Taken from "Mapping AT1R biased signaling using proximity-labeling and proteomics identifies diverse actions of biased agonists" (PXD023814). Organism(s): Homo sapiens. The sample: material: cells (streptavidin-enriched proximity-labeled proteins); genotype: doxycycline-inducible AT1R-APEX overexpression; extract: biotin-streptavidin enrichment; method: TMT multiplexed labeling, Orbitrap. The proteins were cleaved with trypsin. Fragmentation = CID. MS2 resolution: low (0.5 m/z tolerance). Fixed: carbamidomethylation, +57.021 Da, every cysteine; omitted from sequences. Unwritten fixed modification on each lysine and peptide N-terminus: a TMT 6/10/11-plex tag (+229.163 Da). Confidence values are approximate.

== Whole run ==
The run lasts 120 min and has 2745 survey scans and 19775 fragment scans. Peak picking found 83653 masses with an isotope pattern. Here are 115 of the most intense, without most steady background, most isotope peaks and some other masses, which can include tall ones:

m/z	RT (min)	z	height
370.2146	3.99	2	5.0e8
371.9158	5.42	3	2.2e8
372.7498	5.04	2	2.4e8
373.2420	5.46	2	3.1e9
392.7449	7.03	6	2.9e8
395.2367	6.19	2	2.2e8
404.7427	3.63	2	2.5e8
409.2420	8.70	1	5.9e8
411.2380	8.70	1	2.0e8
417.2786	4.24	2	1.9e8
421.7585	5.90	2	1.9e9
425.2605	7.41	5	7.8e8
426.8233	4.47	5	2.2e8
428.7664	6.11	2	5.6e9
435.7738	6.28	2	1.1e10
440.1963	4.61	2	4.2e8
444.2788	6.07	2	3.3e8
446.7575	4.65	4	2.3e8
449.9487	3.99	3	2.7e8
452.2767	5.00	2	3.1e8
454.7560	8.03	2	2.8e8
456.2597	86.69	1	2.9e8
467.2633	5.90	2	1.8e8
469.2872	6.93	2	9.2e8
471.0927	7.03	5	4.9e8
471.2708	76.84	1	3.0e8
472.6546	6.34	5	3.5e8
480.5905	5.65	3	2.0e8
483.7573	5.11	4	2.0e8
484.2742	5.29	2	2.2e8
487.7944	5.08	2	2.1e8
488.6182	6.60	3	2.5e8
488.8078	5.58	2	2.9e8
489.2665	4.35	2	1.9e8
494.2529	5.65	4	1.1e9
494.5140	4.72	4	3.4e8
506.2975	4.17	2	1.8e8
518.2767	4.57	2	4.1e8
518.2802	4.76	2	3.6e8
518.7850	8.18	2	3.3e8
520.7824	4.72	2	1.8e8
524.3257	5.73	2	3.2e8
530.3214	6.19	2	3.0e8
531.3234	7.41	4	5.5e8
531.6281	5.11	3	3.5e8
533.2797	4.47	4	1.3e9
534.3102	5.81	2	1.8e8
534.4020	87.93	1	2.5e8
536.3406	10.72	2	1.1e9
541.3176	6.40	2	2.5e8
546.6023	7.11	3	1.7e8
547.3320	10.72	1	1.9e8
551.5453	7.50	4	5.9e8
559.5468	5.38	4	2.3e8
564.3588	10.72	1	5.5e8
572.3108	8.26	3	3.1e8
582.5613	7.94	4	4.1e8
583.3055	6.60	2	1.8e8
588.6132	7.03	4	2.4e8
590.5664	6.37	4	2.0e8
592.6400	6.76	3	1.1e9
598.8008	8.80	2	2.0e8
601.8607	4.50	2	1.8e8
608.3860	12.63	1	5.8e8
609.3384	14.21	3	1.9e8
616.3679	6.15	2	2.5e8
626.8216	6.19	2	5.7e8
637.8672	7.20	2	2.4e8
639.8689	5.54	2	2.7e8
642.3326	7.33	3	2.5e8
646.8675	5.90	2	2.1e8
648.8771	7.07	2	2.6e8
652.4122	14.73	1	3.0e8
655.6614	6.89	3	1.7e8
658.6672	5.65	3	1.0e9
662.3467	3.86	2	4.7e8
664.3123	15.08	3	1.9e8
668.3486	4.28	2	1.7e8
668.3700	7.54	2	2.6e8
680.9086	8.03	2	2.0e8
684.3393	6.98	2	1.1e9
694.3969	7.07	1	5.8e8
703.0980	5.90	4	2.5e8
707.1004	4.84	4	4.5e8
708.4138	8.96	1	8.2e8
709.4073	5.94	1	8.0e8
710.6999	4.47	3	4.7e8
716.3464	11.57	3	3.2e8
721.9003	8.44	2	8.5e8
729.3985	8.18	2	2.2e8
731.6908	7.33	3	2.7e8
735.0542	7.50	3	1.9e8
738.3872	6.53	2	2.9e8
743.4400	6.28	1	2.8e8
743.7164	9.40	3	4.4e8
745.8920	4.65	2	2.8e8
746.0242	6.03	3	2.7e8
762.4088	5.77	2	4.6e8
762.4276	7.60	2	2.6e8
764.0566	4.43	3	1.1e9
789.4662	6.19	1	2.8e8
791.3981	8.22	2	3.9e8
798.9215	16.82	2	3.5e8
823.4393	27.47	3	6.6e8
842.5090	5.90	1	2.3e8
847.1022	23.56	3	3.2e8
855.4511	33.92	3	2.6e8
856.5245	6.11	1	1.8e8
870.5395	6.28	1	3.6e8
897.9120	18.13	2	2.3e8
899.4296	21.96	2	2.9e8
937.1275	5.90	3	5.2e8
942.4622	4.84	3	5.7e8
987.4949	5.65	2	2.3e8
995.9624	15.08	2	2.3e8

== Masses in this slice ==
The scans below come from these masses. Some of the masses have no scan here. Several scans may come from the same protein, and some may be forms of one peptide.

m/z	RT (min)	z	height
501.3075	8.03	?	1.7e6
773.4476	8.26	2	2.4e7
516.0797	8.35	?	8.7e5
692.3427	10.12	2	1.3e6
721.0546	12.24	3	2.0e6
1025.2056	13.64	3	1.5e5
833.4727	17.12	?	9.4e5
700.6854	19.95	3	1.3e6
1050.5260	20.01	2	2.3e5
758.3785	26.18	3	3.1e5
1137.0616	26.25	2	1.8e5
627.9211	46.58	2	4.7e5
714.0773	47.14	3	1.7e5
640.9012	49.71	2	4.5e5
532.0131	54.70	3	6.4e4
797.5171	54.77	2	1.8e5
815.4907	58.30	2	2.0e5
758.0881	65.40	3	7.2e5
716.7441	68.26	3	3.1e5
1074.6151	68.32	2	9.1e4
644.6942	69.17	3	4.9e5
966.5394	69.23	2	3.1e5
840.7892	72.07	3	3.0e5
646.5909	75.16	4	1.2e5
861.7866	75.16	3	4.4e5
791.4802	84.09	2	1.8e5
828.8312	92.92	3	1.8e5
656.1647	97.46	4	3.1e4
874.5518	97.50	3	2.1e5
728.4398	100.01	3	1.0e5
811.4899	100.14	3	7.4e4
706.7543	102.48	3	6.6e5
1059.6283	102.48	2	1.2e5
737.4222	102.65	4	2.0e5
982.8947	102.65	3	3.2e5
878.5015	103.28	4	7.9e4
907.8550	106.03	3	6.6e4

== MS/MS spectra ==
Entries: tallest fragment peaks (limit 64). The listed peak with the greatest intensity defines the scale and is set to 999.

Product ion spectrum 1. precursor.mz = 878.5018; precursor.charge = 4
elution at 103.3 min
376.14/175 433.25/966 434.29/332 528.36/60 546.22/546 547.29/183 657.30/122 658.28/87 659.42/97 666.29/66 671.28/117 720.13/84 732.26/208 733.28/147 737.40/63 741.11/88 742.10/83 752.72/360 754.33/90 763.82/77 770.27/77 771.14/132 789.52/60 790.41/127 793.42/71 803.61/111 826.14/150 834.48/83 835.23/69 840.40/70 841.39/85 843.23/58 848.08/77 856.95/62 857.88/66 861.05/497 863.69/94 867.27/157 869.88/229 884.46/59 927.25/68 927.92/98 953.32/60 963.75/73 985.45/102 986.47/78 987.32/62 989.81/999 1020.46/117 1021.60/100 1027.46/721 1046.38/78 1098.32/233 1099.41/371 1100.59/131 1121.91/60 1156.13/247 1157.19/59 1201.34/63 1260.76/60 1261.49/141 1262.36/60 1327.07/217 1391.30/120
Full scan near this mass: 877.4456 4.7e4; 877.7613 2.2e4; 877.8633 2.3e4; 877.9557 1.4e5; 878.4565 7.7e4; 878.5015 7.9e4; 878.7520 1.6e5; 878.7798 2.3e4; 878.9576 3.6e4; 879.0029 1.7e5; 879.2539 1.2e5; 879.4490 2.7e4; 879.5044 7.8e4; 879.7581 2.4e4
ID: QVPALTPLYLLSAAEEIRDPLMQWLGK
Match confidence: 90%
From: Biotin--protein ligase (HLCS, P50747)
Ion assignments: y(1)+ = 376.14, y(2)+ = 433.25, y(2)+ 13C = 434.29, y(3)-H2O+ = 528.36, y(3)+ = 546.22, y(3)+ 13C = 547.29, y(4)+ = 732.26, y(11)++ = 793.42, b(14)++ = 834.48, y(12)++ = 857.88, b(16)++ = 963.75, b(17)++ = 1020.46, b(18)++ = 1098.32, b(19)++ = 1156.13, b(21)++ = 1260.76

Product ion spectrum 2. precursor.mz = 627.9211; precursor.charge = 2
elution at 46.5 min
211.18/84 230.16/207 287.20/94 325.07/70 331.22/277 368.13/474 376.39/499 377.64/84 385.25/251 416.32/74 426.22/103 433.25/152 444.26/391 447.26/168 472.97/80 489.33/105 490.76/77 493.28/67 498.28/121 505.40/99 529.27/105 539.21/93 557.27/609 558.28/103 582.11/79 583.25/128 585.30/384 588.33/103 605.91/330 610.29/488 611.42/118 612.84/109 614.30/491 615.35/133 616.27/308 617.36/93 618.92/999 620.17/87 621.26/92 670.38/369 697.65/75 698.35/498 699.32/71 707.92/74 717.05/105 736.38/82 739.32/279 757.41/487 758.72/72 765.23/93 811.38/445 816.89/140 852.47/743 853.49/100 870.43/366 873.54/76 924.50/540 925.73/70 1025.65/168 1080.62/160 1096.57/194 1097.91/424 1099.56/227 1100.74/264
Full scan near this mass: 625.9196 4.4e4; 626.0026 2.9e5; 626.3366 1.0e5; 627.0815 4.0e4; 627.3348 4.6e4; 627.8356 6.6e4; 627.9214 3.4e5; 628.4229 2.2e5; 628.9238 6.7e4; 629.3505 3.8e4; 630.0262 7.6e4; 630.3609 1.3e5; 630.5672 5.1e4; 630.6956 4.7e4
ID: TLLISIPLR
Match confidence: 99%
From: Biotin--protein ligase (HLCS, P50747)
Ion assignments: b(1)+ = 331.22, y(3)-NH3+ = 368.13, y(3)+ = 385.25, a(2)+ = 416.32, b(2)-H2O+ = 426.22, b(2)+ = 444.26, y(4)+ = 498.28, a(3)+ = 529.27, b(3)-H2O+ = 539.21, b(3)+ = 557.27, b(3)+ 13C = 558.28, y(5)+ = 585.30, p-H2O++ = 618.92, b(4)+ = 670.38, y(6)+ = 698.35, y(6)+ 13C = 699.32, b(5)-H2O+ = 739.32, b(5)+ = 757.41, y(7)+ = 811.38, b(6)-H2O+ = 852.47, b(6)-H2O+ 13C = 853.49, b(6)+ = 870.43, y(8)+ = 924.50, b(8)+ = 1080.62

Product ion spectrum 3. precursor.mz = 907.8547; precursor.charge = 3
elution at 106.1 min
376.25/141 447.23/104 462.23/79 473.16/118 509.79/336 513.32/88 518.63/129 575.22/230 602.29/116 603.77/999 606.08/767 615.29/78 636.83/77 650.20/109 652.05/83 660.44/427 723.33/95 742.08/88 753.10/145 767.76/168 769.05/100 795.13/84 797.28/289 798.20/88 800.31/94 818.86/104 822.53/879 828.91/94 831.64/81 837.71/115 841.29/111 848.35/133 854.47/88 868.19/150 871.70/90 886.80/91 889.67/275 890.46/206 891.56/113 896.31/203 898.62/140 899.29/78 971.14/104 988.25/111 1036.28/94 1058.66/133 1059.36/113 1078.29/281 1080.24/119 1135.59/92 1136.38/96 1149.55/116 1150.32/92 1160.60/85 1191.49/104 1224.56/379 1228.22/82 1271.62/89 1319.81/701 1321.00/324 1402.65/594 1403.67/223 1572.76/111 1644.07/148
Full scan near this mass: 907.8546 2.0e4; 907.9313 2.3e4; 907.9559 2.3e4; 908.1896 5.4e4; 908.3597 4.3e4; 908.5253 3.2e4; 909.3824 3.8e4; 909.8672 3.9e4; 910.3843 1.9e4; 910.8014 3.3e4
ID: GLLPLVTILGLPNLPIDFPTSAAC
Match confidence: 90%
From: E3 ubiquitin-protein ligase HUWE1 (HUWE1, Q7Z6Z7)
Ion assignments: b(7)++ = 462.23, b(3)+ = 513.32, b(10)++ = 603.77, y(6)+ = 606.08, b(11)++ = 660.44, b(5)+ = 723.33, y(7)+ = 753.10, b(6)+ or b(14)++ = 822.53, y(8)+ = 868.19, b(18)++ = 1058.66, y(10)+ = 1078.29, b(9)+ = 1149.55, y(11)+ = 1191.49, b(11)+ = 1319.81, b(11)+ 13C = 1321.00, y(13)+ = 1402.65, y(13)+ 13C = 1403.67, y(15)+ = 1572.76, b(14)+ = 1644.07

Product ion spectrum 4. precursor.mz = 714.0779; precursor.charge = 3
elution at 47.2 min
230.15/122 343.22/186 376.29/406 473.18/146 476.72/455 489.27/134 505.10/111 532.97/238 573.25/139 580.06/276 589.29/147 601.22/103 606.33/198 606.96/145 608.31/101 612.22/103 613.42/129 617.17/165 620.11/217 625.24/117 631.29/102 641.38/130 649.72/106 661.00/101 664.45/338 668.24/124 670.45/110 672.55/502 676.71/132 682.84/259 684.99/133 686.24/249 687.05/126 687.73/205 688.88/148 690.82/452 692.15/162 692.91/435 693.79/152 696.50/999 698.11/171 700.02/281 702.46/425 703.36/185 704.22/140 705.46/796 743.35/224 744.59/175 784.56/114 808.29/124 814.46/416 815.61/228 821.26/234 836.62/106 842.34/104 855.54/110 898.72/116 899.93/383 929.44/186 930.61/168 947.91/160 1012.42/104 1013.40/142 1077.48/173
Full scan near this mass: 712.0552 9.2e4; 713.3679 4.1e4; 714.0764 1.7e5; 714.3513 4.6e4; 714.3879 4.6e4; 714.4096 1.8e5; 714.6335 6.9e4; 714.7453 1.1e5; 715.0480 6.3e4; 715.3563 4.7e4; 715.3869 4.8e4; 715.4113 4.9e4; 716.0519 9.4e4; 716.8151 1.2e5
ID: IPFVQHLM[Oxidation]SVAVVEAVR
Match confidence: 99%
From: Biotin--protein ligase (HLCS, P50747)
Ion assignments: b(1)+ = 343.22, b(6)++ = 476.72, b(7)++ = 532.97, y(5)+ = 573.25, b(8)++ = 606.33, b(9)++ = 649.72, b(10)-H2O++ or b(10)-NH3++ = 690.82, y(7)+ = 743.35, b(12)++ = 784.56, b(5)+ = 814.46, b(5)+ 13C = 815.61, b(14)++ = 898.72, y(16)++ = 899.93, y(9)+ = 929.44

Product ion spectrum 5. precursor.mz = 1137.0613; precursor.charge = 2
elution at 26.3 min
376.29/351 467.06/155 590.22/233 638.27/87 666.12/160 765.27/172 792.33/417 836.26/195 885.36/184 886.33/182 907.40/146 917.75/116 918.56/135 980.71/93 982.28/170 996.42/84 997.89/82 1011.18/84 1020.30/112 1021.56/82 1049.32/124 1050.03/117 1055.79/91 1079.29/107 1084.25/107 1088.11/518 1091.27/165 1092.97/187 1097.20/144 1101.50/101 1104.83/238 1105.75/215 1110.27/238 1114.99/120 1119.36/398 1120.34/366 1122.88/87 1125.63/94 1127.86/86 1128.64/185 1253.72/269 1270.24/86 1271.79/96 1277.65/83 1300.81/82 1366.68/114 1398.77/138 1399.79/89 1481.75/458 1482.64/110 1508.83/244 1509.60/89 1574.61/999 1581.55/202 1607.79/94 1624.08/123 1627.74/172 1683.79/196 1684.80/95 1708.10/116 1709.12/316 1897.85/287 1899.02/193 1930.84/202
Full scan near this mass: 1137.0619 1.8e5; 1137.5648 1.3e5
ID: IYCVACQELDSDVDK
Match confidence: 99%
From: Protein ZNRD2 (ZNRD2, O60232)
Ion assignments: y(1)+ = 376.29, y(3)+ = 590.22, a(3)+ = 638.27, b(3)+ = 666.12, b(4)+ = 765.27, y(5)+ = 792.33, b(5)+ = 836.26, y(6)+ = 907.40, b(6)+ = 996.42, y(7)+ = 1020.30, p-H2O++ = 1127.86, b(8)+ = 1253.72, y(9)+ = 1277.65, b(9)+ = 1366.68, b(10)+ = 1481.75, b(10)+ 13C = 1482.64, y(11)+ = 1508.83, y(12)+ = 1607.79, b(12)+ = 1683.79, b(12)+ 13C = 1684.80, b(14)+ = 1897.85, b(14)+ 13C = 1899.02, y(14)+ = 1930.84

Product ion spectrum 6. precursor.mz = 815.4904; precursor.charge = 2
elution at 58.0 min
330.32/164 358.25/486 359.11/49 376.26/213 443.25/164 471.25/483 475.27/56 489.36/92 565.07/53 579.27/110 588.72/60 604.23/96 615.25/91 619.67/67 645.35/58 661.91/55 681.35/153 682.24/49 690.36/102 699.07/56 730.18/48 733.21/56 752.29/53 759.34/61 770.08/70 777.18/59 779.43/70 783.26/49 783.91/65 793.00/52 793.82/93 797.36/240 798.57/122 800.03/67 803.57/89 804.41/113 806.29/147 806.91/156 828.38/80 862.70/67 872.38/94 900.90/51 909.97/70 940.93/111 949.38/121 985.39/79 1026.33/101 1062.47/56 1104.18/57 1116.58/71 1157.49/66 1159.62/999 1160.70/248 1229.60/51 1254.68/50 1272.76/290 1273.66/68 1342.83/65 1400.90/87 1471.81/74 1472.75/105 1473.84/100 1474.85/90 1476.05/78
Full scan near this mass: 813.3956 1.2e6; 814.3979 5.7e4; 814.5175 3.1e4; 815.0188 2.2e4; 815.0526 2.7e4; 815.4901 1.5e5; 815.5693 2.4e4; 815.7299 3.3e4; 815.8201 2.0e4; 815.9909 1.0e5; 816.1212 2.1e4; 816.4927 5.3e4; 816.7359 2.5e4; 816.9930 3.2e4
ID: QLPIFCQLILR
Match confidence: 99%
From: Inverted formin-2 (INF2, Q27J81)
Ion assignments: a(1)+ = 330.32, b(1)+ = 358.25, b(1)+ 13C = 359.11, a(2)+ = 443.25, b(2)+ = 471.25, y(7)++ = 475.27, b(4)+ = 681.35, b(4)+ 13C = 682.24, p-H2O++ = 806.29, b(5)+ = 828.38, y(7)+ = 949.38, y(8)+ = 1062.47, b(7)+ = 1116.58, y(9)+ = 1159.62, y(9)+ 13C = 1160.70, b(8)+ = 1229.60, y(10)-H2O+ = 1254.68, y(10)+ = 1272.76, y(10)+ 13C = 1273.66, b(9)+ = 1342.83

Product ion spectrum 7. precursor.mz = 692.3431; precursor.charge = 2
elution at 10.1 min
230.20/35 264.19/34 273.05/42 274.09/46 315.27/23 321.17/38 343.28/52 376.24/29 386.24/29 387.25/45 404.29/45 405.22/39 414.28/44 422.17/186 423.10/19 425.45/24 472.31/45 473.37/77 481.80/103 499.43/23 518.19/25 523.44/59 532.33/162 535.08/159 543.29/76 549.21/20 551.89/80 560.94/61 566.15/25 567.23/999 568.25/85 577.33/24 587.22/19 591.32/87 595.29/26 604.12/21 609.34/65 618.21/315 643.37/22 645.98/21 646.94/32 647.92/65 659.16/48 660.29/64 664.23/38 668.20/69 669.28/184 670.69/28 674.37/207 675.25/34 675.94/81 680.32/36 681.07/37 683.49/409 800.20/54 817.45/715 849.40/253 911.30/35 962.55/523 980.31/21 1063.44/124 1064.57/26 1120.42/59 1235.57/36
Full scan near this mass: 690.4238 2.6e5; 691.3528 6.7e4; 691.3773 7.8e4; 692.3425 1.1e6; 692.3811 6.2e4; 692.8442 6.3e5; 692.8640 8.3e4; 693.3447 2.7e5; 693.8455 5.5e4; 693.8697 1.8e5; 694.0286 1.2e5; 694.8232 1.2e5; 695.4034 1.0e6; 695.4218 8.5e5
ID: SSYPGQITGNM
Match confidence: 99%
From: Trypsin (P00761, Sus scrofa), a common contaminant
Ion assignments: y(2)+ = 264.19, y(3)+ = 321.17, a(2)+ = 376.24, b(2)-H2O+ = 386.24, b(2)+ = 404.29, y(4)+ = 422.17, y(4)+ 13C = 423.10, y(5)-NH3+ = 518.19, y(5)+ = 535.08, b(3)-H2O+ = 549.21, b(3)+ = 567.23, b(3)+ 13C = 568.25, b(4)+ = 664.23, p-H2O++ = 683.49, y(8)+ = 817.45, b(6)+ = 849.40, b(7)+ = 962.55, y(9)+ = 980.31, b(8)+ = 1063.44, b(8)+ 13C = 1064.57, b(9)+ = 1120.42

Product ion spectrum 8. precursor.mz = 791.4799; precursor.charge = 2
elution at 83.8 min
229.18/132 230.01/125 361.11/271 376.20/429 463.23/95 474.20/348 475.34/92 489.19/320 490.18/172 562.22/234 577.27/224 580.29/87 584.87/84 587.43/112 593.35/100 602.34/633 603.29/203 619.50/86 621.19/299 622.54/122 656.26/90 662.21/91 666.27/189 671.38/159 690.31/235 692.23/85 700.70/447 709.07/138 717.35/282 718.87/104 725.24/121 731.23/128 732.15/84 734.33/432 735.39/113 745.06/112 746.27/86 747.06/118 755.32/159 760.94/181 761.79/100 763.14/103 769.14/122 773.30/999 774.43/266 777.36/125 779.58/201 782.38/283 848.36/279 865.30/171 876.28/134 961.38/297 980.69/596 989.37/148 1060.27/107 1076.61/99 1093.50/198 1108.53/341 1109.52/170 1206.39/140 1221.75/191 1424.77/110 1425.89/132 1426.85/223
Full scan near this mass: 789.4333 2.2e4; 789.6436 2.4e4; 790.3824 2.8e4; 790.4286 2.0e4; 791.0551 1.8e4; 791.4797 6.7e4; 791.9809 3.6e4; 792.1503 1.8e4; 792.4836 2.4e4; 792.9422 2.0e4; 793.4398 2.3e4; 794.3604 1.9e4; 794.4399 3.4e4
ID: MIFLMDLLK
Match confidence: 99%
From: DNA excision repair protein ERCC-6-like (ERCC6L, Q2NKX8)
Ion assignments: b(1)+ = 361.11, y(1)+ = 376.20, b(2)+ = 474.20, b(2)+ 13C = 475.34, y(2)+ = 489.19, a(3)+ = 593.35, y(3)+ = 602.34, b(3)+ = 621.19, y(4)+ = 717.35, b(4)+ = 734.33, b(4)+ 13C = 735.39, p-H2O++ = 782.38, y(5)+ = 848.36, b(5)+ = 865.30, y(6)+ = 961.38, b(7)+ = 1093.50, y(7)+ = 1108.53, y(7)+ 13C = 1109.52, y(8)+ = 1221.75

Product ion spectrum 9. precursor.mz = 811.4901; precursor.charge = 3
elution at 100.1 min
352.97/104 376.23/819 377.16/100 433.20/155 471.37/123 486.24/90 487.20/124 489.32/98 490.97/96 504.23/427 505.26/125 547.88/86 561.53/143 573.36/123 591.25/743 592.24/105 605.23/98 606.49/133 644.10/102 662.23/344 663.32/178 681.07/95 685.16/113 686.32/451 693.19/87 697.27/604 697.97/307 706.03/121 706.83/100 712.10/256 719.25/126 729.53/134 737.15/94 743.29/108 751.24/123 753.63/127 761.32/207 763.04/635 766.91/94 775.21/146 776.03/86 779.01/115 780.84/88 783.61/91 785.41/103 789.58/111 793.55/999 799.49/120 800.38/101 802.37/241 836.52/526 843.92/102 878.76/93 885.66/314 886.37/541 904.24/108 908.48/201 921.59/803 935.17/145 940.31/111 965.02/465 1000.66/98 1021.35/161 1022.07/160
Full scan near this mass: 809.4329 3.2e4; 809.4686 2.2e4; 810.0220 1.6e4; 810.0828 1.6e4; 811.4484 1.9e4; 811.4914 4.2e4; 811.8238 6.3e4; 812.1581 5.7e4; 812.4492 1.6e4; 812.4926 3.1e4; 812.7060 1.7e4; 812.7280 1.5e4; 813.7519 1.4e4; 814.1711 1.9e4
ID: QQELLVSLATVIFVASQK
Match confidence: 99%
From: Integrator complex subunit 7 (INTS7, Q9NVH2)
Ion assignments: y(1)+ = 376.23, y(1)+ 13C = 377.16, b(2)+ or y(2)-H2O+ = 486.24, y(2)-NH3+ = 487.20, y(2)+ = 504.23, y(2)+ 13C = 505.26, y(3)+ = 591.25, y(3)+ 13C = 592.24, b(9)++ = 606.49, y(4)+ = 662.23, y(4)+ 13C = 663.32, b(11)-H2O++ = 697.27, y(5)+ = 761.32, b(12)++ = 763.04, b(13)++ = 836.52, b(14)++ = 886.37, y(6)+ = 908.48, b(15)++ = 921.59, b(16)++ = 965.02, y(7)+ = 1021.35

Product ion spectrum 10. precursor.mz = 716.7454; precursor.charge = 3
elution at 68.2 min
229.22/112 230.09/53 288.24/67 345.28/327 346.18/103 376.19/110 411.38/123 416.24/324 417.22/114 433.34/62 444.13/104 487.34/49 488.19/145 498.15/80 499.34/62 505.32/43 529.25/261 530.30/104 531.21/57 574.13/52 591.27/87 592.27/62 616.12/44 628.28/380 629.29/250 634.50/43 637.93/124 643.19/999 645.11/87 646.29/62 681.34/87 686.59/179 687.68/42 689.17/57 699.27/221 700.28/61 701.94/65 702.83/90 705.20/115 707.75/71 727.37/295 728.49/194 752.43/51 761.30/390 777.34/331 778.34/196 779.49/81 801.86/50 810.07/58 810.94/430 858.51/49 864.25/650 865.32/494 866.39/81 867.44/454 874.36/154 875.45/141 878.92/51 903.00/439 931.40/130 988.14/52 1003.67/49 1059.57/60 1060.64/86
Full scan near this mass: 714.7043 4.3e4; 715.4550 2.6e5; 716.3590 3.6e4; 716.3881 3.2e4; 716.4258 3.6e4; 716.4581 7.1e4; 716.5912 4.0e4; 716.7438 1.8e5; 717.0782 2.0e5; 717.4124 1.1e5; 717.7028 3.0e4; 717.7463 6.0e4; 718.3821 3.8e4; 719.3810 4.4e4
ID: TIFWSPQGQFVVLAGLR
Match confidence: 99%
From: Eukaryotic translation initiation factor 3 subunit B (EIF3B, P55884)
Ion assignments: y(2)+ = 288.24, y(3)+ = 345.28, y(4)+ or a(2)+ = 416.24, b(2)+ = 444.13, y(5)+ = 529.25, b(3)+ = 591.27, y(6)+ = 628.28, b(9)++ = 637.93, y(12)++ = 643.19, y(13)++ = 686.59, y(7)+ = 727.37, b(11)++ = 761.30, b(4)+ = 777.34, b(4)+ 13C = 778.34, b(12)++ = 810.94, b(5)+ = 864.25, b(13)++ = 867.44, y(8)+ = 874.36, b(14)++ = 903.00, b(15)++ = 931.40, y(10)+ = 1059.57

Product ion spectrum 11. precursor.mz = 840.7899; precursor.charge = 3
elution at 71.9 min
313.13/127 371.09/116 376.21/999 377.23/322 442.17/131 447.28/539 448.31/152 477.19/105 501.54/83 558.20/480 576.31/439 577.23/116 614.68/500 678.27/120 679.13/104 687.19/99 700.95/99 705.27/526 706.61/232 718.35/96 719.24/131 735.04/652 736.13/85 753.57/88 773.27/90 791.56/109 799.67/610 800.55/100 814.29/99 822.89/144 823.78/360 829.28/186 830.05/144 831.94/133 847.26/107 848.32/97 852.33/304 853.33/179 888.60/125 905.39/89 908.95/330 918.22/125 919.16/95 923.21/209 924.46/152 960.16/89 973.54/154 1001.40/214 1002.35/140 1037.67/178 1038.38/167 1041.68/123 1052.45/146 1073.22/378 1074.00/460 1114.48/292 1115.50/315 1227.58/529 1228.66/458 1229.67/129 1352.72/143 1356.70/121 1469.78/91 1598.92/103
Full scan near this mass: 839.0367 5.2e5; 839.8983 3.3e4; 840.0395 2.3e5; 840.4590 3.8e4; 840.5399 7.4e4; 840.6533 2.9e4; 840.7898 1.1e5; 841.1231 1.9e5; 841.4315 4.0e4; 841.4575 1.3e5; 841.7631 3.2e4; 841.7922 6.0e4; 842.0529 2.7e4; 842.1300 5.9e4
ID: DLEDADLLIQLEAFEEAK
Match confidence: 99%
From: Inverted formin-2 (INF2, Q27J81)
Ion assignments: y(1)+ = 376.21, y(1)+ 13C = 377.23, y(2)+ = 447.28, y(2)+ 13C = 448.31, y(3)+ = 576.31, y(3)+ 13C = 577.23, b(9)++ = 614.68, b(10)++ = 678.27, y(4)+ = 705.27, b(11)++ = 735.04, b(5)+ = 773.27, b(12)++ = 799.67, y(5)+ = 852.33, y(5)+ 13C = 853.33, y(6)-H2O+ = 905.39, b(14)++ = 908.95, b(7)+ = 1001.40, b(7)+ 13C = 1002.35, b(16)++ = 1037.67, y(7)+ = 1052.45, b(17)++ = 1073.22, b(8)+ = 1114.48, b(9)+ = 1227.58, b(9)+ 13C = 1228.66

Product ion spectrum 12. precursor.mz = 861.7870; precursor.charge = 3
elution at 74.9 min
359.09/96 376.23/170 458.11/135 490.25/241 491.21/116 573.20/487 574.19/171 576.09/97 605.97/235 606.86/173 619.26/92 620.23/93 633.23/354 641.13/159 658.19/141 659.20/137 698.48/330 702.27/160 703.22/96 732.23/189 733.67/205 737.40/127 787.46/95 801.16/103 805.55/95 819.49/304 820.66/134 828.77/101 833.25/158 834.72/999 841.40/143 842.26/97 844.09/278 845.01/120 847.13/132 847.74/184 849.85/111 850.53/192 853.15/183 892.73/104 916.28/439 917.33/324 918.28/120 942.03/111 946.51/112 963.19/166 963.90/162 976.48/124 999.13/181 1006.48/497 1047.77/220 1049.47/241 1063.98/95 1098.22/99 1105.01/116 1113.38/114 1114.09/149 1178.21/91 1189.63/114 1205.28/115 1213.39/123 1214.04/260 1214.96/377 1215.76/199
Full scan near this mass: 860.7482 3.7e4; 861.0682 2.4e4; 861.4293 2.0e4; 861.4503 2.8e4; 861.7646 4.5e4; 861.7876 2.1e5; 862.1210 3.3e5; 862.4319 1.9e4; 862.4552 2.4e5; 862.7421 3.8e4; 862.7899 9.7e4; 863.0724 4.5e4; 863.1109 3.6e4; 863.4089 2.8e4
ID: EVDEVDAALSDLEITLEGGK with a sodium ion in place of a proton (+21.982 Da) (unlocalised)
Match confidence: 90%
From: Fermitin family homolog 2 (FERMT2, Q96AC1)
Ion assignments: b(1)+ = 359.09, y(1)+ = 376.23, b(2)+ = 458.11, y(3)+ = 490.25, b(3)+ = 573.20, b(3)+ 13C = 574.19, y(4)+ = 619.26, b(11)++ = 698.48, b(4)+ = 702.27, b(4)+ 13C = 703.22, y(5)+ = 732.23, b(13)++ = 819.49, y(6)+ = 833.25, y(14)++ = 834.72, b(6)+ = 916.28, b(6)+ 13C = 917.33, y(7)+ = 946.51, y(17)++ = 1006.48, y(18)++ = 1063.98

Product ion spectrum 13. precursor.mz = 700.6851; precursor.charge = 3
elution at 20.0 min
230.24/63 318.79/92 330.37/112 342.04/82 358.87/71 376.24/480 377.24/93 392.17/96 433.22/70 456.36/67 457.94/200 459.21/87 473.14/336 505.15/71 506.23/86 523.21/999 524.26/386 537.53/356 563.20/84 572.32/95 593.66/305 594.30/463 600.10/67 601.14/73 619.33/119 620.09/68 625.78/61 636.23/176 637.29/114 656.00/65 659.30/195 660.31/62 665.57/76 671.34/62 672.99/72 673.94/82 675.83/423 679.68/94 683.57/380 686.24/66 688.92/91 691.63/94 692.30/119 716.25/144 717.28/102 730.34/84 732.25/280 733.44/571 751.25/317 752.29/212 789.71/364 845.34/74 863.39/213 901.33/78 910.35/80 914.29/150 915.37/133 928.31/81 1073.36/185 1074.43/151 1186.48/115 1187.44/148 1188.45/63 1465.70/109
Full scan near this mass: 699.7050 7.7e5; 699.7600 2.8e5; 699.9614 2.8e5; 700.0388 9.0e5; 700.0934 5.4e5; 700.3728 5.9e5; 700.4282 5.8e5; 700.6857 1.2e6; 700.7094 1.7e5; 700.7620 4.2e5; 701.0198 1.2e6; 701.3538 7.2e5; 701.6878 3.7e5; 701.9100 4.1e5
ID: VENCPDELYDIM[Oxidation]K
Match confidence: 99%
From: Tyrosine-protein kinase Lyn (LYN, P07948)
Ion assignments: y(3)++ = 318.79, y(1)+ = 376.24, y(1)+ 13C = 377.24, b(6)++ = 473.14, y(2)+ = 523.21, y(2)+ 13C = 524.26, b(7)++ = 537.53, b(3)+ = 572.32, b(8)++ = 593.66, y(3)-NH3+ = 619.33, y(3)+ = 636.23, b(4)+ = 732.25, y(4)+ = 751.25, b(11)++ = 789.71, b(12)++ = 863.39, y(5)+ = 914.29, b(7)+ = 1073.36, b(7)+ 13C = 1074.43, b(8)+ = 1186.48

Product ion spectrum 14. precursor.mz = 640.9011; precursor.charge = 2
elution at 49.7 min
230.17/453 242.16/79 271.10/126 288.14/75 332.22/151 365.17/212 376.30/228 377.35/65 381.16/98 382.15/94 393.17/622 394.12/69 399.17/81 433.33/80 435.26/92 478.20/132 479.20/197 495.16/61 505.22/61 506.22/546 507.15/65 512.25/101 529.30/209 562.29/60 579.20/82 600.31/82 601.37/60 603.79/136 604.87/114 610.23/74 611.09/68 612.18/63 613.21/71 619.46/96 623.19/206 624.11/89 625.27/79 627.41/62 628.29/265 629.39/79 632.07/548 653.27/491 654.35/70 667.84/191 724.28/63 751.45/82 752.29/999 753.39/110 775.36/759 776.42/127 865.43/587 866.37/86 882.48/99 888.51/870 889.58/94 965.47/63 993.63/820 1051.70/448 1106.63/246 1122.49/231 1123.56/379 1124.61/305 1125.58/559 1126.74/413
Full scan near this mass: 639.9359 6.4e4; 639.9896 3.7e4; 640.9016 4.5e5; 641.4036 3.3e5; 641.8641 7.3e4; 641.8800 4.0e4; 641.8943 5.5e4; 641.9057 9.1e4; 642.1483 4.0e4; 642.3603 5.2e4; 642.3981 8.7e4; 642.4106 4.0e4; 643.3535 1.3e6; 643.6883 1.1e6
ID: YLFVLQLR
Match confidence: 99%
From: Band 4.1-like protein 4B (EPB41L4B, Q9H329)
Ion assignments: y(2)-NH3+ = 271.10, y(2)+ = 288.14, a(1)+ = 365.17, b(1)+ = 393.17, b(1)+ 13C = 394.12, y(3)-NH3+ = 399.17, a(2)+ = 478.20, b(2)+ = 506.22, b(2)+ 13C = 507.15, y(4)-NH3+ = 512.25, y(4)+ = 529.30, y(5)-H2O+ = 610.23, y(5)+ = 628.29, y(5)+ 13C = 629.39, p-H2O++ = 632.07, b(3)+ = 653.27, b(3)+ 13C = 654.35, a(4)+ = 724.28, b(4)+ = 752.29, b(4)+ 13C = 753.39, y(6)+ = 775.36, y(6)+ 13C = 776.42, b(5)+ = 865.43, b(5)+ 13C = 866.37, y(7)+ = 888.51, y(7)+ 13C = 889.58, a(6)+ = 965.47, b(6)+ = 993.63, b(7)+ = 1106.63

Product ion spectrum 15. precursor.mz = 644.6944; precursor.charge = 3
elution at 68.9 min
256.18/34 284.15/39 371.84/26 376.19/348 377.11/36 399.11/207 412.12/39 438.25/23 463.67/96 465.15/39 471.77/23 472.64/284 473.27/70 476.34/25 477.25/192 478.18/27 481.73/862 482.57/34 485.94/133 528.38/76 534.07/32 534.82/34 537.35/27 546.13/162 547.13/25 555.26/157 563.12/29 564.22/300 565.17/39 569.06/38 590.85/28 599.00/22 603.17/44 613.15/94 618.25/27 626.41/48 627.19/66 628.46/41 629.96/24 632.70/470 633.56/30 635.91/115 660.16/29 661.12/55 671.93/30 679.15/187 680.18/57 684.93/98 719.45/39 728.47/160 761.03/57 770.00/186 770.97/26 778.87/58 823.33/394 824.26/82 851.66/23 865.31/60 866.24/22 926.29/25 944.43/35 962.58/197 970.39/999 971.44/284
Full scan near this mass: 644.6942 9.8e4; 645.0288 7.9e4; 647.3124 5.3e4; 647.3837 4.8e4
ID: FLLGYFPWDSTK
Match confidence: 99%
From: TBC1 domain family member 15 (TBC1D15, Q8TC07)
Ion assignments: y(1)+ = 376.19, y(6)-H2O++ = 472.64, y(2)+ = 477.25, y(2)+ 13C = 478.18, y(6)++ = 481.73, b(6)++ = 485.94, y(7)-H2O++ or y(3)-H2O+ = 546.13, y(7)++ = 555.26, y(3)+ = 564.22, y(3)+ 13C = 565.17, y(4)+ = 679.15, y(4)+ 13C = 680.18, b(9)++ = 684.93, b(10)++ = 728.47, b(11)-H2O++ or y(11)-NH3++ = 770.00, b(5)+ = 823.33, b(5)+ 13C = 824.26, y(5)+ = 865.31, y(5)+ 13C = 866.24, y(6)-H2O+ = 944.43, b(6)+ = 970.39, b(6)+ 13C = 971.44

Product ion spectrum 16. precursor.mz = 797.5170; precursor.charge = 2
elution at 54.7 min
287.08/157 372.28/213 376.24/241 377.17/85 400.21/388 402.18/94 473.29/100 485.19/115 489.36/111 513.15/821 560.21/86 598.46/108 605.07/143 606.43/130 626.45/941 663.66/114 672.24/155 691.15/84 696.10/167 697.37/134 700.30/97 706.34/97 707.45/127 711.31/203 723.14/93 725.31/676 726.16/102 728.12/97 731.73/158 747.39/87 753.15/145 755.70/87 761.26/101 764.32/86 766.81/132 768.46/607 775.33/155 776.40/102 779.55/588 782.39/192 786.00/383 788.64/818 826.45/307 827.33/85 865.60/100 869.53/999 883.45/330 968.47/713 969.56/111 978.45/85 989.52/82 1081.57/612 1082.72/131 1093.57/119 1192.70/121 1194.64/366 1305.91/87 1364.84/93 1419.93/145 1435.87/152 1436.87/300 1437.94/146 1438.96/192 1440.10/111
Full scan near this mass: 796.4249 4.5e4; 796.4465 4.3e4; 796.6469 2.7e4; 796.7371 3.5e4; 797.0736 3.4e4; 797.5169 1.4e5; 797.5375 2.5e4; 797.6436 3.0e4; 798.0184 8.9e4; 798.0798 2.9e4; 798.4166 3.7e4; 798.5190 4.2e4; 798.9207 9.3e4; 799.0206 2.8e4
ID: GLLLVTGPLVLNR
Match confidence: 99%
From: Large ribosomal subunit protein eL6 (RPL6, Q02878)
Ion assignments: b(1)+ = 287.08, a(2)+ = 372.28, b(2)+ = 400.21, y(3)+ = 402.18, a(3)+ or y(9)++ = 485.19, b(3)+ = 513.15, b(4)+ = 626.45, a(5)+ = 697.37, b(5)-H2O+ = 707.45, y(6)+ = 711.31, b(5)+ = 725.31, b(5)+ 13C = 726.16, y(7)+ = 768.46, p-H2O++ = 788.64, b(6)+ = 826.45, b(6)+ 13C = 827.33, y(8)+ = 869.53, b(7)+ = 883.45, y(9)+ = 968.47, y(9)+ 13C = 969.56, y(10)+ = 1081.57, y(10)+ 13C = 1082.72, b(9)+ = 1093.57, b(10)+ = 1192.70, y(11)+ = 1194.64, b(11)+ = 1305.91, b(12)+ = 1419.93

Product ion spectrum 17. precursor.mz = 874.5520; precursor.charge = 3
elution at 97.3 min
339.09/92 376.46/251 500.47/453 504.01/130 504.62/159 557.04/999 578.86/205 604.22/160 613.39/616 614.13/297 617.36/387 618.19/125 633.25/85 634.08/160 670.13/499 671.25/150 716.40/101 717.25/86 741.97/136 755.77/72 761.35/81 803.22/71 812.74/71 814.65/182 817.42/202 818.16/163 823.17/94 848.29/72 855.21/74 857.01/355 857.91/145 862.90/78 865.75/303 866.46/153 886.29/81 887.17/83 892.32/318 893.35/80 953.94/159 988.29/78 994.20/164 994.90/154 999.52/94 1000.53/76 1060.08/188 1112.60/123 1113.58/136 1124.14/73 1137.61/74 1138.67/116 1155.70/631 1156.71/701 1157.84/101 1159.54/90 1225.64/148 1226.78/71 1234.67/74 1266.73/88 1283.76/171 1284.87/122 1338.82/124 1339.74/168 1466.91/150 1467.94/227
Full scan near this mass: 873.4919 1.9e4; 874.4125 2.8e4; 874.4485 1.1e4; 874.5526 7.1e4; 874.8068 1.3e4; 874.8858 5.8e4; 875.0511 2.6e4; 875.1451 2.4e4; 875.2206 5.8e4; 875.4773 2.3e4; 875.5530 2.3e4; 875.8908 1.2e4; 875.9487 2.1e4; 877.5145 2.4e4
ID: QISQSILLLLQPLQTVIQK
Match confidence: 99%
From: Glomulin (GLMN, Q92990)
Ion assignments: y(1)+ = 376.46, b(7)++ = 500.47, b(8)++ = 557.04, b(9)++ = 613.39, y(3)+ = 617.36, y(3)+ 13C = 618.19, b(10)++ = 670.13, y(4)+ = 716.40, y(11)++ = 755.77, y(12)-H2O++ = 803.22, y(5)+ = 817.42, b(15)++ = 953.94, b(16)-H2O++ = 994.20, b(7)+ = 999.52, b(7)+ 13C = 1000.53, b(17)++ = 1060.08, b(8)+ = 1112.60, y(8)-H2O+ = 1137.61, y(8)-NH3+ = 1138.67, y(8)+ = 1155.70, b(9)+ = 1225.64, b(9)+ 13C = 1226.78, y(9)-NH3+ = 1266.73, y(9)+ = 1283.76, y(9)+ 13C = 1284.87, b(10)+ = 1338.82, b(11)+ = 1466.91

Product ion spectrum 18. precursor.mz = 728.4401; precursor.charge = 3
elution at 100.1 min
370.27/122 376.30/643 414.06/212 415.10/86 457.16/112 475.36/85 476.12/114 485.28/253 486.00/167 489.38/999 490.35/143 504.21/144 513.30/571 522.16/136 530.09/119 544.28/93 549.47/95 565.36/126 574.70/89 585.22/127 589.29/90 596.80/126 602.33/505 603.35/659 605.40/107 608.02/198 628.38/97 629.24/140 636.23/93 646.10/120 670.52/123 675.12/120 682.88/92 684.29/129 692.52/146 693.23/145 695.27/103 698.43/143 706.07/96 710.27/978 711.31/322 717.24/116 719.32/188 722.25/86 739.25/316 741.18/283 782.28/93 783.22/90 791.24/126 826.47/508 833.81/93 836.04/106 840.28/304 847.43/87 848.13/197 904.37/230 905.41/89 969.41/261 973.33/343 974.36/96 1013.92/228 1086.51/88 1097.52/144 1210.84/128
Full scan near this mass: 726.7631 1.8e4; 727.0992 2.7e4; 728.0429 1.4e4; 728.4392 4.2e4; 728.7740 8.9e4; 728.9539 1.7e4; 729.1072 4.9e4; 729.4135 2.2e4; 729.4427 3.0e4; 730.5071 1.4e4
ID: ALVPMVEQLFSHLLK
Match confidence: 99%
From: Huntingtin (HTT, P42858)
Ion assignments: y(4)++ = 370.27, y(1)+ = 376.30, b(7)++ or a(3)+ = 485.28, y(2)+ = 489.38, y(2)+ 13C = 490.35, b(3)+ = 513.30, b(8)++ = 549.47, y(3)+ = 602.33, y(8)++ = 608.02, y(4)+ = 739.25, b(5)+ = 741.18, b(12)++ = 791.24, y(5)+ = 826.47, y(12)++ = 836.04, b(6)+ = 840.28, b(13)++ = 848.13, b(14)++ = 904.37, b(7)+ = 969.41, y(6)+ = 973.33, y(6)+ 13C = 974.36, y(7)+ = 1086.51, b(8)+ = 1097.52

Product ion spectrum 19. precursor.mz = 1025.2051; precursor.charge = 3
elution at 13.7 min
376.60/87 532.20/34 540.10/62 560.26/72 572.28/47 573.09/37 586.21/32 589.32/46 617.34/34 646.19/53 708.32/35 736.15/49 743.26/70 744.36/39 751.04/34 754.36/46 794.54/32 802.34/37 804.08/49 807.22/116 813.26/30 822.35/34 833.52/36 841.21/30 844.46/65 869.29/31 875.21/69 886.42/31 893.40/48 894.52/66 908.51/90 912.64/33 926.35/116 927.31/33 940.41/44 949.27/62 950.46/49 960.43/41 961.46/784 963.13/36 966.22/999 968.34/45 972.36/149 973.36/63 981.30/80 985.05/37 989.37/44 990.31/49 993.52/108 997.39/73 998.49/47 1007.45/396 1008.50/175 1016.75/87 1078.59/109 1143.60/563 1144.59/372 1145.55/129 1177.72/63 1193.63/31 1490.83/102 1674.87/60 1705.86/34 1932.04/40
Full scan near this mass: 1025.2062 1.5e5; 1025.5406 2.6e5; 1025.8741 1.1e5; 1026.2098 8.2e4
ID: VDSDSSKPPETLTDPPGVCQEK
Match confidence: 90%
From: Protein PRRC2C (PRRC2C, Q9Y520)
Ion assignments: b(4)+ = 646.19, b(10)++ = 751.04, b(6)-H2O+ = 802.34, b(13)++ = 908.51, y(15)++ = 949.27, b(14)++ = 966.22, y(8)+ = 1143.60, y(8)+ 13C = 1144.59, b(7)+ = 1177.72

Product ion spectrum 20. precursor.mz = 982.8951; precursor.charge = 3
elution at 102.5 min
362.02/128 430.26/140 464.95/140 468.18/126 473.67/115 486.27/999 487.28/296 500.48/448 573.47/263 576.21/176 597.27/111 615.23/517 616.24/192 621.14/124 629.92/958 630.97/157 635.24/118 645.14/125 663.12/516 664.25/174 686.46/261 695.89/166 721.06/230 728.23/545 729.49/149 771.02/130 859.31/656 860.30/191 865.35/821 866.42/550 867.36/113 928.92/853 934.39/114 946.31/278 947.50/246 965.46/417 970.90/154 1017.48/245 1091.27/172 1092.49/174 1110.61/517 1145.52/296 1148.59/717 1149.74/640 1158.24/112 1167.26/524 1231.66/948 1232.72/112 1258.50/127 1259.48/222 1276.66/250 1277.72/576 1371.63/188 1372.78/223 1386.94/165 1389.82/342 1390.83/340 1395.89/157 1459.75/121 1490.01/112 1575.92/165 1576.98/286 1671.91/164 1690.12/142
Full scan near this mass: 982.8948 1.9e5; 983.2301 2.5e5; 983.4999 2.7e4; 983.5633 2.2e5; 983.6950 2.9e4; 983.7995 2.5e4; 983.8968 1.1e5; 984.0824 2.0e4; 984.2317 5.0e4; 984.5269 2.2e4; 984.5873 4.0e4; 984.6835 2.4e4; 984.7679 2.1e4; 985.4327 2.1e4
ID: VSCSPVSAQLLSVLQGLLHLEPTLR
Match confidence: 99%
From: Inverted formin-2 (INF2, Q27J81)
Ion assignments: b(6)++ = 430.26, y(4)-H2O+ = 468.18, y(4)+ = 486.27, y(4)+ 13C = 487.28, b(3)+ = 576.21, y(5)-H2O+ = 597.27, y(5)+ = 615.23, y(5)+ 13C = 616.24, b(10)++ = 629.92, a(4)+ = 635.24, b(4)-H2O+ = 645.14, b(4)+ = 663.12, b(4)+ 13C = 664.25, y(12)-H2O++ or b(11)++ = 686.46, y(12)++ = 695.89, b(12)-H2O++ = 721.06, y(6)+ = 728.23, b(6)+ = 859.31, b(6)+ 13C = 860.30, y(7)+ = 865.35, y(7)+ 13C = 866.42, b(16)++ = 928.92, b(7)+ = 946.31, y(17)++ = 965.46, b(8)+ = 1017.48, b(19)++ = 1110.61, b(9)+ = 1145.52, y(10)+ = 1148.59, y(10)+ 13C = 1149.74, b(21)++ = 1231.66, b(10)+ = 1258.50, y(11)+ = 1276.66, b(11)+ = 1371.63, b(24)++ = 1386.94, y(12)+ = 1389.82, y(12)+ 13C = 1390.83, y(14)+ = 1575.92, y(15)-NH3+ = 1671.91

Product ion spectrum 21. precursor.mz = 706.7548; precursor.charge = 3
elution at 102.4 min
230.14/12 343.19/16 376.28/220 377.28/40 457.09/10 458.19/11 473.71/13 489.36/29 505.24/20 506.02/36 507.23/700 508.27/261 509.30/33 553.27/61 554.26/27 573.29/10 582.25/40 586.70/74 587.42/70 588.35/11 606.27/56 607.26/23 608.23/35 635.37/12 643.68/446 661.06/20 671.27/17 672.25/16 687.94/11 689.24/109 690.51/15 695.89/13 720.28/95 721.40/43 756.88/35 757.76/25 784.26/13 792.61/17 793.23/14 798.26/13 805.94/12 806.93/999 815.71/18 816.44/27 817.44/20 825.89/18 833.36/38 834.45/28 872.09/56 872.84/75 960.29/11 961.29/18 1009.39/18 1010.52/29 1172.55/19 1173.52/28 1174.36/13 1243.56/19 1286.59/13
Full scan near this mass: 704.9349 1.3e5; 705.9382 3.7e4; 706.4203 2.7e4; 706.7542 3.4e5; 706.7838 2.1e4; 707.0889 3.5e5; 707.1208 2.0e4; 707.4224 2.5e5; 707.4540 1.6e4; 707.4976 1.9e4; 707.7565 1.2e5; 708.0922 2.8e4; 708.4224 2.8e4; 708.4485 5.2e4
ID: IPIPLMDYILNVMK
Match confidence: 99%
From: E3 ubiquitin-protein ligase HUWE1 (HUWE1, Q7Z6Z7)
Ion assignments: y(1)+ = 376.28, y(1)+ 13C = 377.28, y(2)+ = 507.23, y(2)+ 13C = 508.27, b(3)+ = 553.27, b(3)+ 13C = 554.26, b(8)++ = 586.70, y(3)+ = 606.27, y(3)+ 13C = 607.26, b(9)++ = 643.68, y(4)+ = 720.28, y(4)+ 13C = 721.40, b(11)++ = 756.88, b(12)++ = 806.93, y(5)-NH3+ = 816.44, y(5)+ = 833.36, b(13)++ = 872.09, b(8)+ = 1172.55

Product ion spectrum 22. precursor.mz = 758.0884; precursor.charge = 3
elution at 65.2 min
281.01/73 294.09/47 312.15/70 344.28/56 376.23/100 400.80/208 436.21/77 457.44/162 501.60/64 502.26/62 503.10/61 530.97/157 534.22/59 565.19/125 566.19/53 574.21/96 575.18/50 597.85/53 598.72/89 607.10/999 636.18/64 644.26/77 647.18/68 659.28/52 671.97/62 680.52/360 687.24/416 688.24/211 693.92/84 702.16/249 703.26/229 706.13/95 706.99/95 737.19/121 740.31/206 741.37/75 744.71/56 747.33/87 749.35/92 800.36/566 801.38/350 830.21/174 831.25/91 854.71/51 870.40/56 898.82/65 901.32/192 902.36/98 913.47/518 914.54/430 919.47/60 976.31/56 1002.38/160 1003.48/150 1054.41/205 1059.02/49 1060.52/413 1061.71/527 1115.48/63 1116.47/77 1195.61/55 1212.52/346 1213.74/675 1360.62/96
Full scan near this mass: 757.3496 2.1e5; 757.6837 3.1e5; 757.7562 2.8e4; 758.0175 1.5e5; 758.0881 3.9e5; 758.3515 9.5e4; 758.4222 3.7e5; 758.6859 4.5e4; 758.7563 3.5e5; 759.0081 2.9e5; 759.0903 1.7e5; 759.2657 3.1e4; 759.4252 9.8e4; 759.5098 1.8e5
ID: CALLLLFPLTAQHENFR
Match confidence: 99%
From: Ubiquitin carboxyl-terminal hydrolase isozyme L1 (UCHL1, P09936)
Ion assignments: b(5)++ = 400.80, y(3)+ = 436.21, y(8)++ = 501.60, y(4)+ = 565.19, y(4)+ 13C = 566.19, b(3)+ = 574.21, y(10)-H2O++ = 597.85, y(10)++ = 607.10, a(4)+ = 659.28, y(11)++ = 680.52, b(4)+ = 687.24, b(4)+ 13C = 688.24, y(5)+ = 702.16, y(12)++ = 737.19, b(5)+ = 800.36, b(5)+ 13C = 801.38, y(6)+ = 830.21, y(6)+ 13C = 831.25, y(7)+ = 901.32, y(7)+ 13C = 902.36, b(6)+ = 913.47, y(8)+ = 1002.38, b(7)+ = 1060.52, y(9)+ = 1115.48, y(10)+ = 1212.52

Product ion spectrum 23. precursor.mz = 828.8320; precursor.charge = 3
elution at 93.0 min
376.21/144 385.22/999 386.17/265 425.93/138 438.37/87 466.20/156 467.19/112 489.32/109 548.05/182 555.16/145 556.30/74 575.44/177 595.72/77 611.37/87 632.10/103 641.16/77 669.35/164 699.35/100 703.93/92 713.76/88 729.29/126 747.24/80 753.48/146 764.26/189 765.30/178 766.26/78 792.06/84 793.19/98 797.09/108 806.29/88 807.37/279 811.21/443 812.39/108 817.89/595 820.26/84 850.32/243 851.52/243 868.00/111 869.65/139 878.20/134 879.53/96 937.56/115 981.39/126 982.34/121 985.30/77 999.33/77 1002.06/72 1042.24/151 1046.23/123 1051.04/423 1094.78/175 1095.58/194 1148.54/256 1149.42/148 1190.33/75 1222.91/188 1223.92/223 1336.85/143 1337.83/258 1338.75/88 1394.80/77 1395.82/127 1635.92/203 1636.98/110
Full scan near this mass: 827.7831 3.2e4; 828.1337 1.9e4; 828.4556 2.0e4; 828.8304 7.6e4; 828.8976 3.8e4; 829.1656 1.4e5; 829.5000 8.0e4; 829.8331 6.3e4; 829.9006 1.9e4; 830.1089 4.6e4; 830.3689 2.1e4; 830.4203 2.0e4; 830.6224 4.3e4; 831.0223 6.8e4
ID: IALLLDLLQNPNSPPTGIPLR
Match confidence: 90%
From: ATPase PAAT (PAAT, Q9H8K7)
Ion assignments: y(3)+ = 385.22, y(5)+ = 555.16, y(12)++ = 632.10, b(10)++ = 669.35, y(7)+ or b(5)+ = 753.48, b(13)++ = 817.89, y(8)+ = 850.32, y(9)+ = 937.56, b(17)-H2O++ = 985.30, b(18)++ = 1051.04, b(8)+ = 1094.78, y(11)+ = 1148.54, y(11)+ 13C = 1149.42, b(9)+ = 1222.91, b(10)+ = 1336.85

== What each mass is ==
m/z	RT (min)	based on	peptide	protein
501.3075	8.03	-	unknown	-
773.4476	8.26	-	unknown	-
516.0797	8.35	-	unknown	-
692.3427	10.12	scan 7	SSYPGQITGNM	Trypsin (P00761) of Sus scrofa, a contaminant
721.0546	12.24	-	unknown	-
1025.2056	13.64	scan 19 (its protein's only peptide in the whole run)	VDSDSSKPPETLTDPPGVCQEK	PRRC2C (rests on one peptide)
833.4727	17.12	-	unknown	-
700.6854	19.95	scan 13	VENCPDELYDIM[Oxidation]K	LYN
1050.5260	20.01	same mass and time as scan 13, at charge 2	VENCPDELYDIM[Oxidation]K	LYN
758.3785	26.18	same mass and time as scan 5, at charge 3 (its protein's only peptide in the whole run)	IYCVACQELDSDVDK	ZNRD2 (rests on one peptide)
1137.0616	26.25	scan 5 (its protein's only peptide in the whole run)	IYCVACQELDSDVDK	ZNRD2 (rests on one peptide)
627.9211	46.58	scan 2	TLLISIPLR	HLCS
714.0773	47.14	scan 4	IPFVQHLM[Oxidation]SVAVVEAVR	HLCS
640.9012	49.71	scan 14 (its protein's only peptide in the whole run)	YLFVLQLR	EPB41L4B (rests on one peptide)
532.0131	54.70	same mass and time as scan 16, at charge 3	GLLLVTGPLVLNR	RPL6
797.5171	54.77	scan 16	GLLLVTGPLVLNR	RPL6
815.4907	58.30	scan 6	QLPIFCQLILR	INF2
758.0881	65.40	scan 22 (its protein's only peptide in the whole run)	CALLLLFPLTAQHENFR	UCHL1 (rests on one peptide)
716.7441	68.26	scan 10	TIFWSPQGQFVVLAGLR	EIF3B
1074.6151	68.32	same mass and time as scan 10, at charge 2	TIFWSPQGQFVVLAGLR	EIF3B
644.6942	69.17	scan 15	FLLGYFPWDSTK	TBC1D15
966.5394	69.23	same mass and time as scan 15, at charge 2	FLLGYFPWDSTK	TBC1D15
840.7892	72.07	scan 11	DLEDADLLIQLEAFEEAK	INF2
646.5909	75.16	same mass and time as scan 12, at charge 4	EVDEVDAALSDLEITLEGGK with a sodium ion in place of a proton (+21.982 Da); the site is not settled	FERMT2
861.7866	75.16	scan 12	EVDEVDAALSDLEITLEGGK, carrying a sodium ion in place of a proton (+21.982 Da) at an undetermined site	FERMT2
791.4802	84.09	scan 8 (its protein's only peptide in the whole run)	MIFLMDLLK	ERCC6L (rests on one peptide)
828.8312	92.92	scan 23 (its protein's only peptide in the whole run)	IALLLDLLQNPNSPPTGIPLR	PAAT (rests on one peptide)
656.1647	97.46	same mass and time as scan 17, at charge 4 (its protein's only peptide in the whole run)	QISQSILLLLQPLQTVIQK	GLMN (rests on one peptide)
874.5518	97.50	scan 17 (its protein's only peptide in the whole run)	QISQSILLLLQPLQTVIQK	GLMN (rests on one peptide)
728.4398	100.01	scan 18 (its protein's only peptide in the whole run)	ALVPMVEQLFSHLLK	HTT (rests on one peptide)
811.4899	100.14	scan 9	QQELLVSLATVIFVASQK	INTS7
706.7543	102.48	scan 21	IPIPLMDYILNVMK	HUWE1
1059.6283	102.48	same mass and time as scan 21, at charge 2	IPIPLMDYILNVMK	HUWE1
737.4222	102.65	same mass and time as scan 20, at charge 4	VSCSPVSAQLLSVLQGLLHLEPTLR	INF2
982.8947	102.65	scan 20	VSCSPVSAQLLSVLQGLLHLEPTLR	INF2
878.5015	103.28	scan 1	QVPALTPLYLLSAAEEIRDPLMQWLGK	HLCS
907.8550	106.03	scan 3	GLLPLVTILGLPNLPIDFPTSAAC	HUWE1

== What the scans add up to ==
- Scans 1, 2 and 4: 3 peptides of Biotin--protein ligase (HLCS, P50747). These scans cover residues 379-405, 523-531 and 538-554 of its 726 residues.
- Scans 3 and 21: 2 peptides of E3 ubiquitin-protein ligase HUWE1 (HUWE1, Q7Z6Z7). These scans cover residues 762-775 and 798-821 of its 4374 residues.
- Scans 6, 11 and 20: 3 peptides of Inverted formin-2 (INF2, Q27J81). These scans cover residues 235-252, 282-306 and 753-763 of its 1249 residues.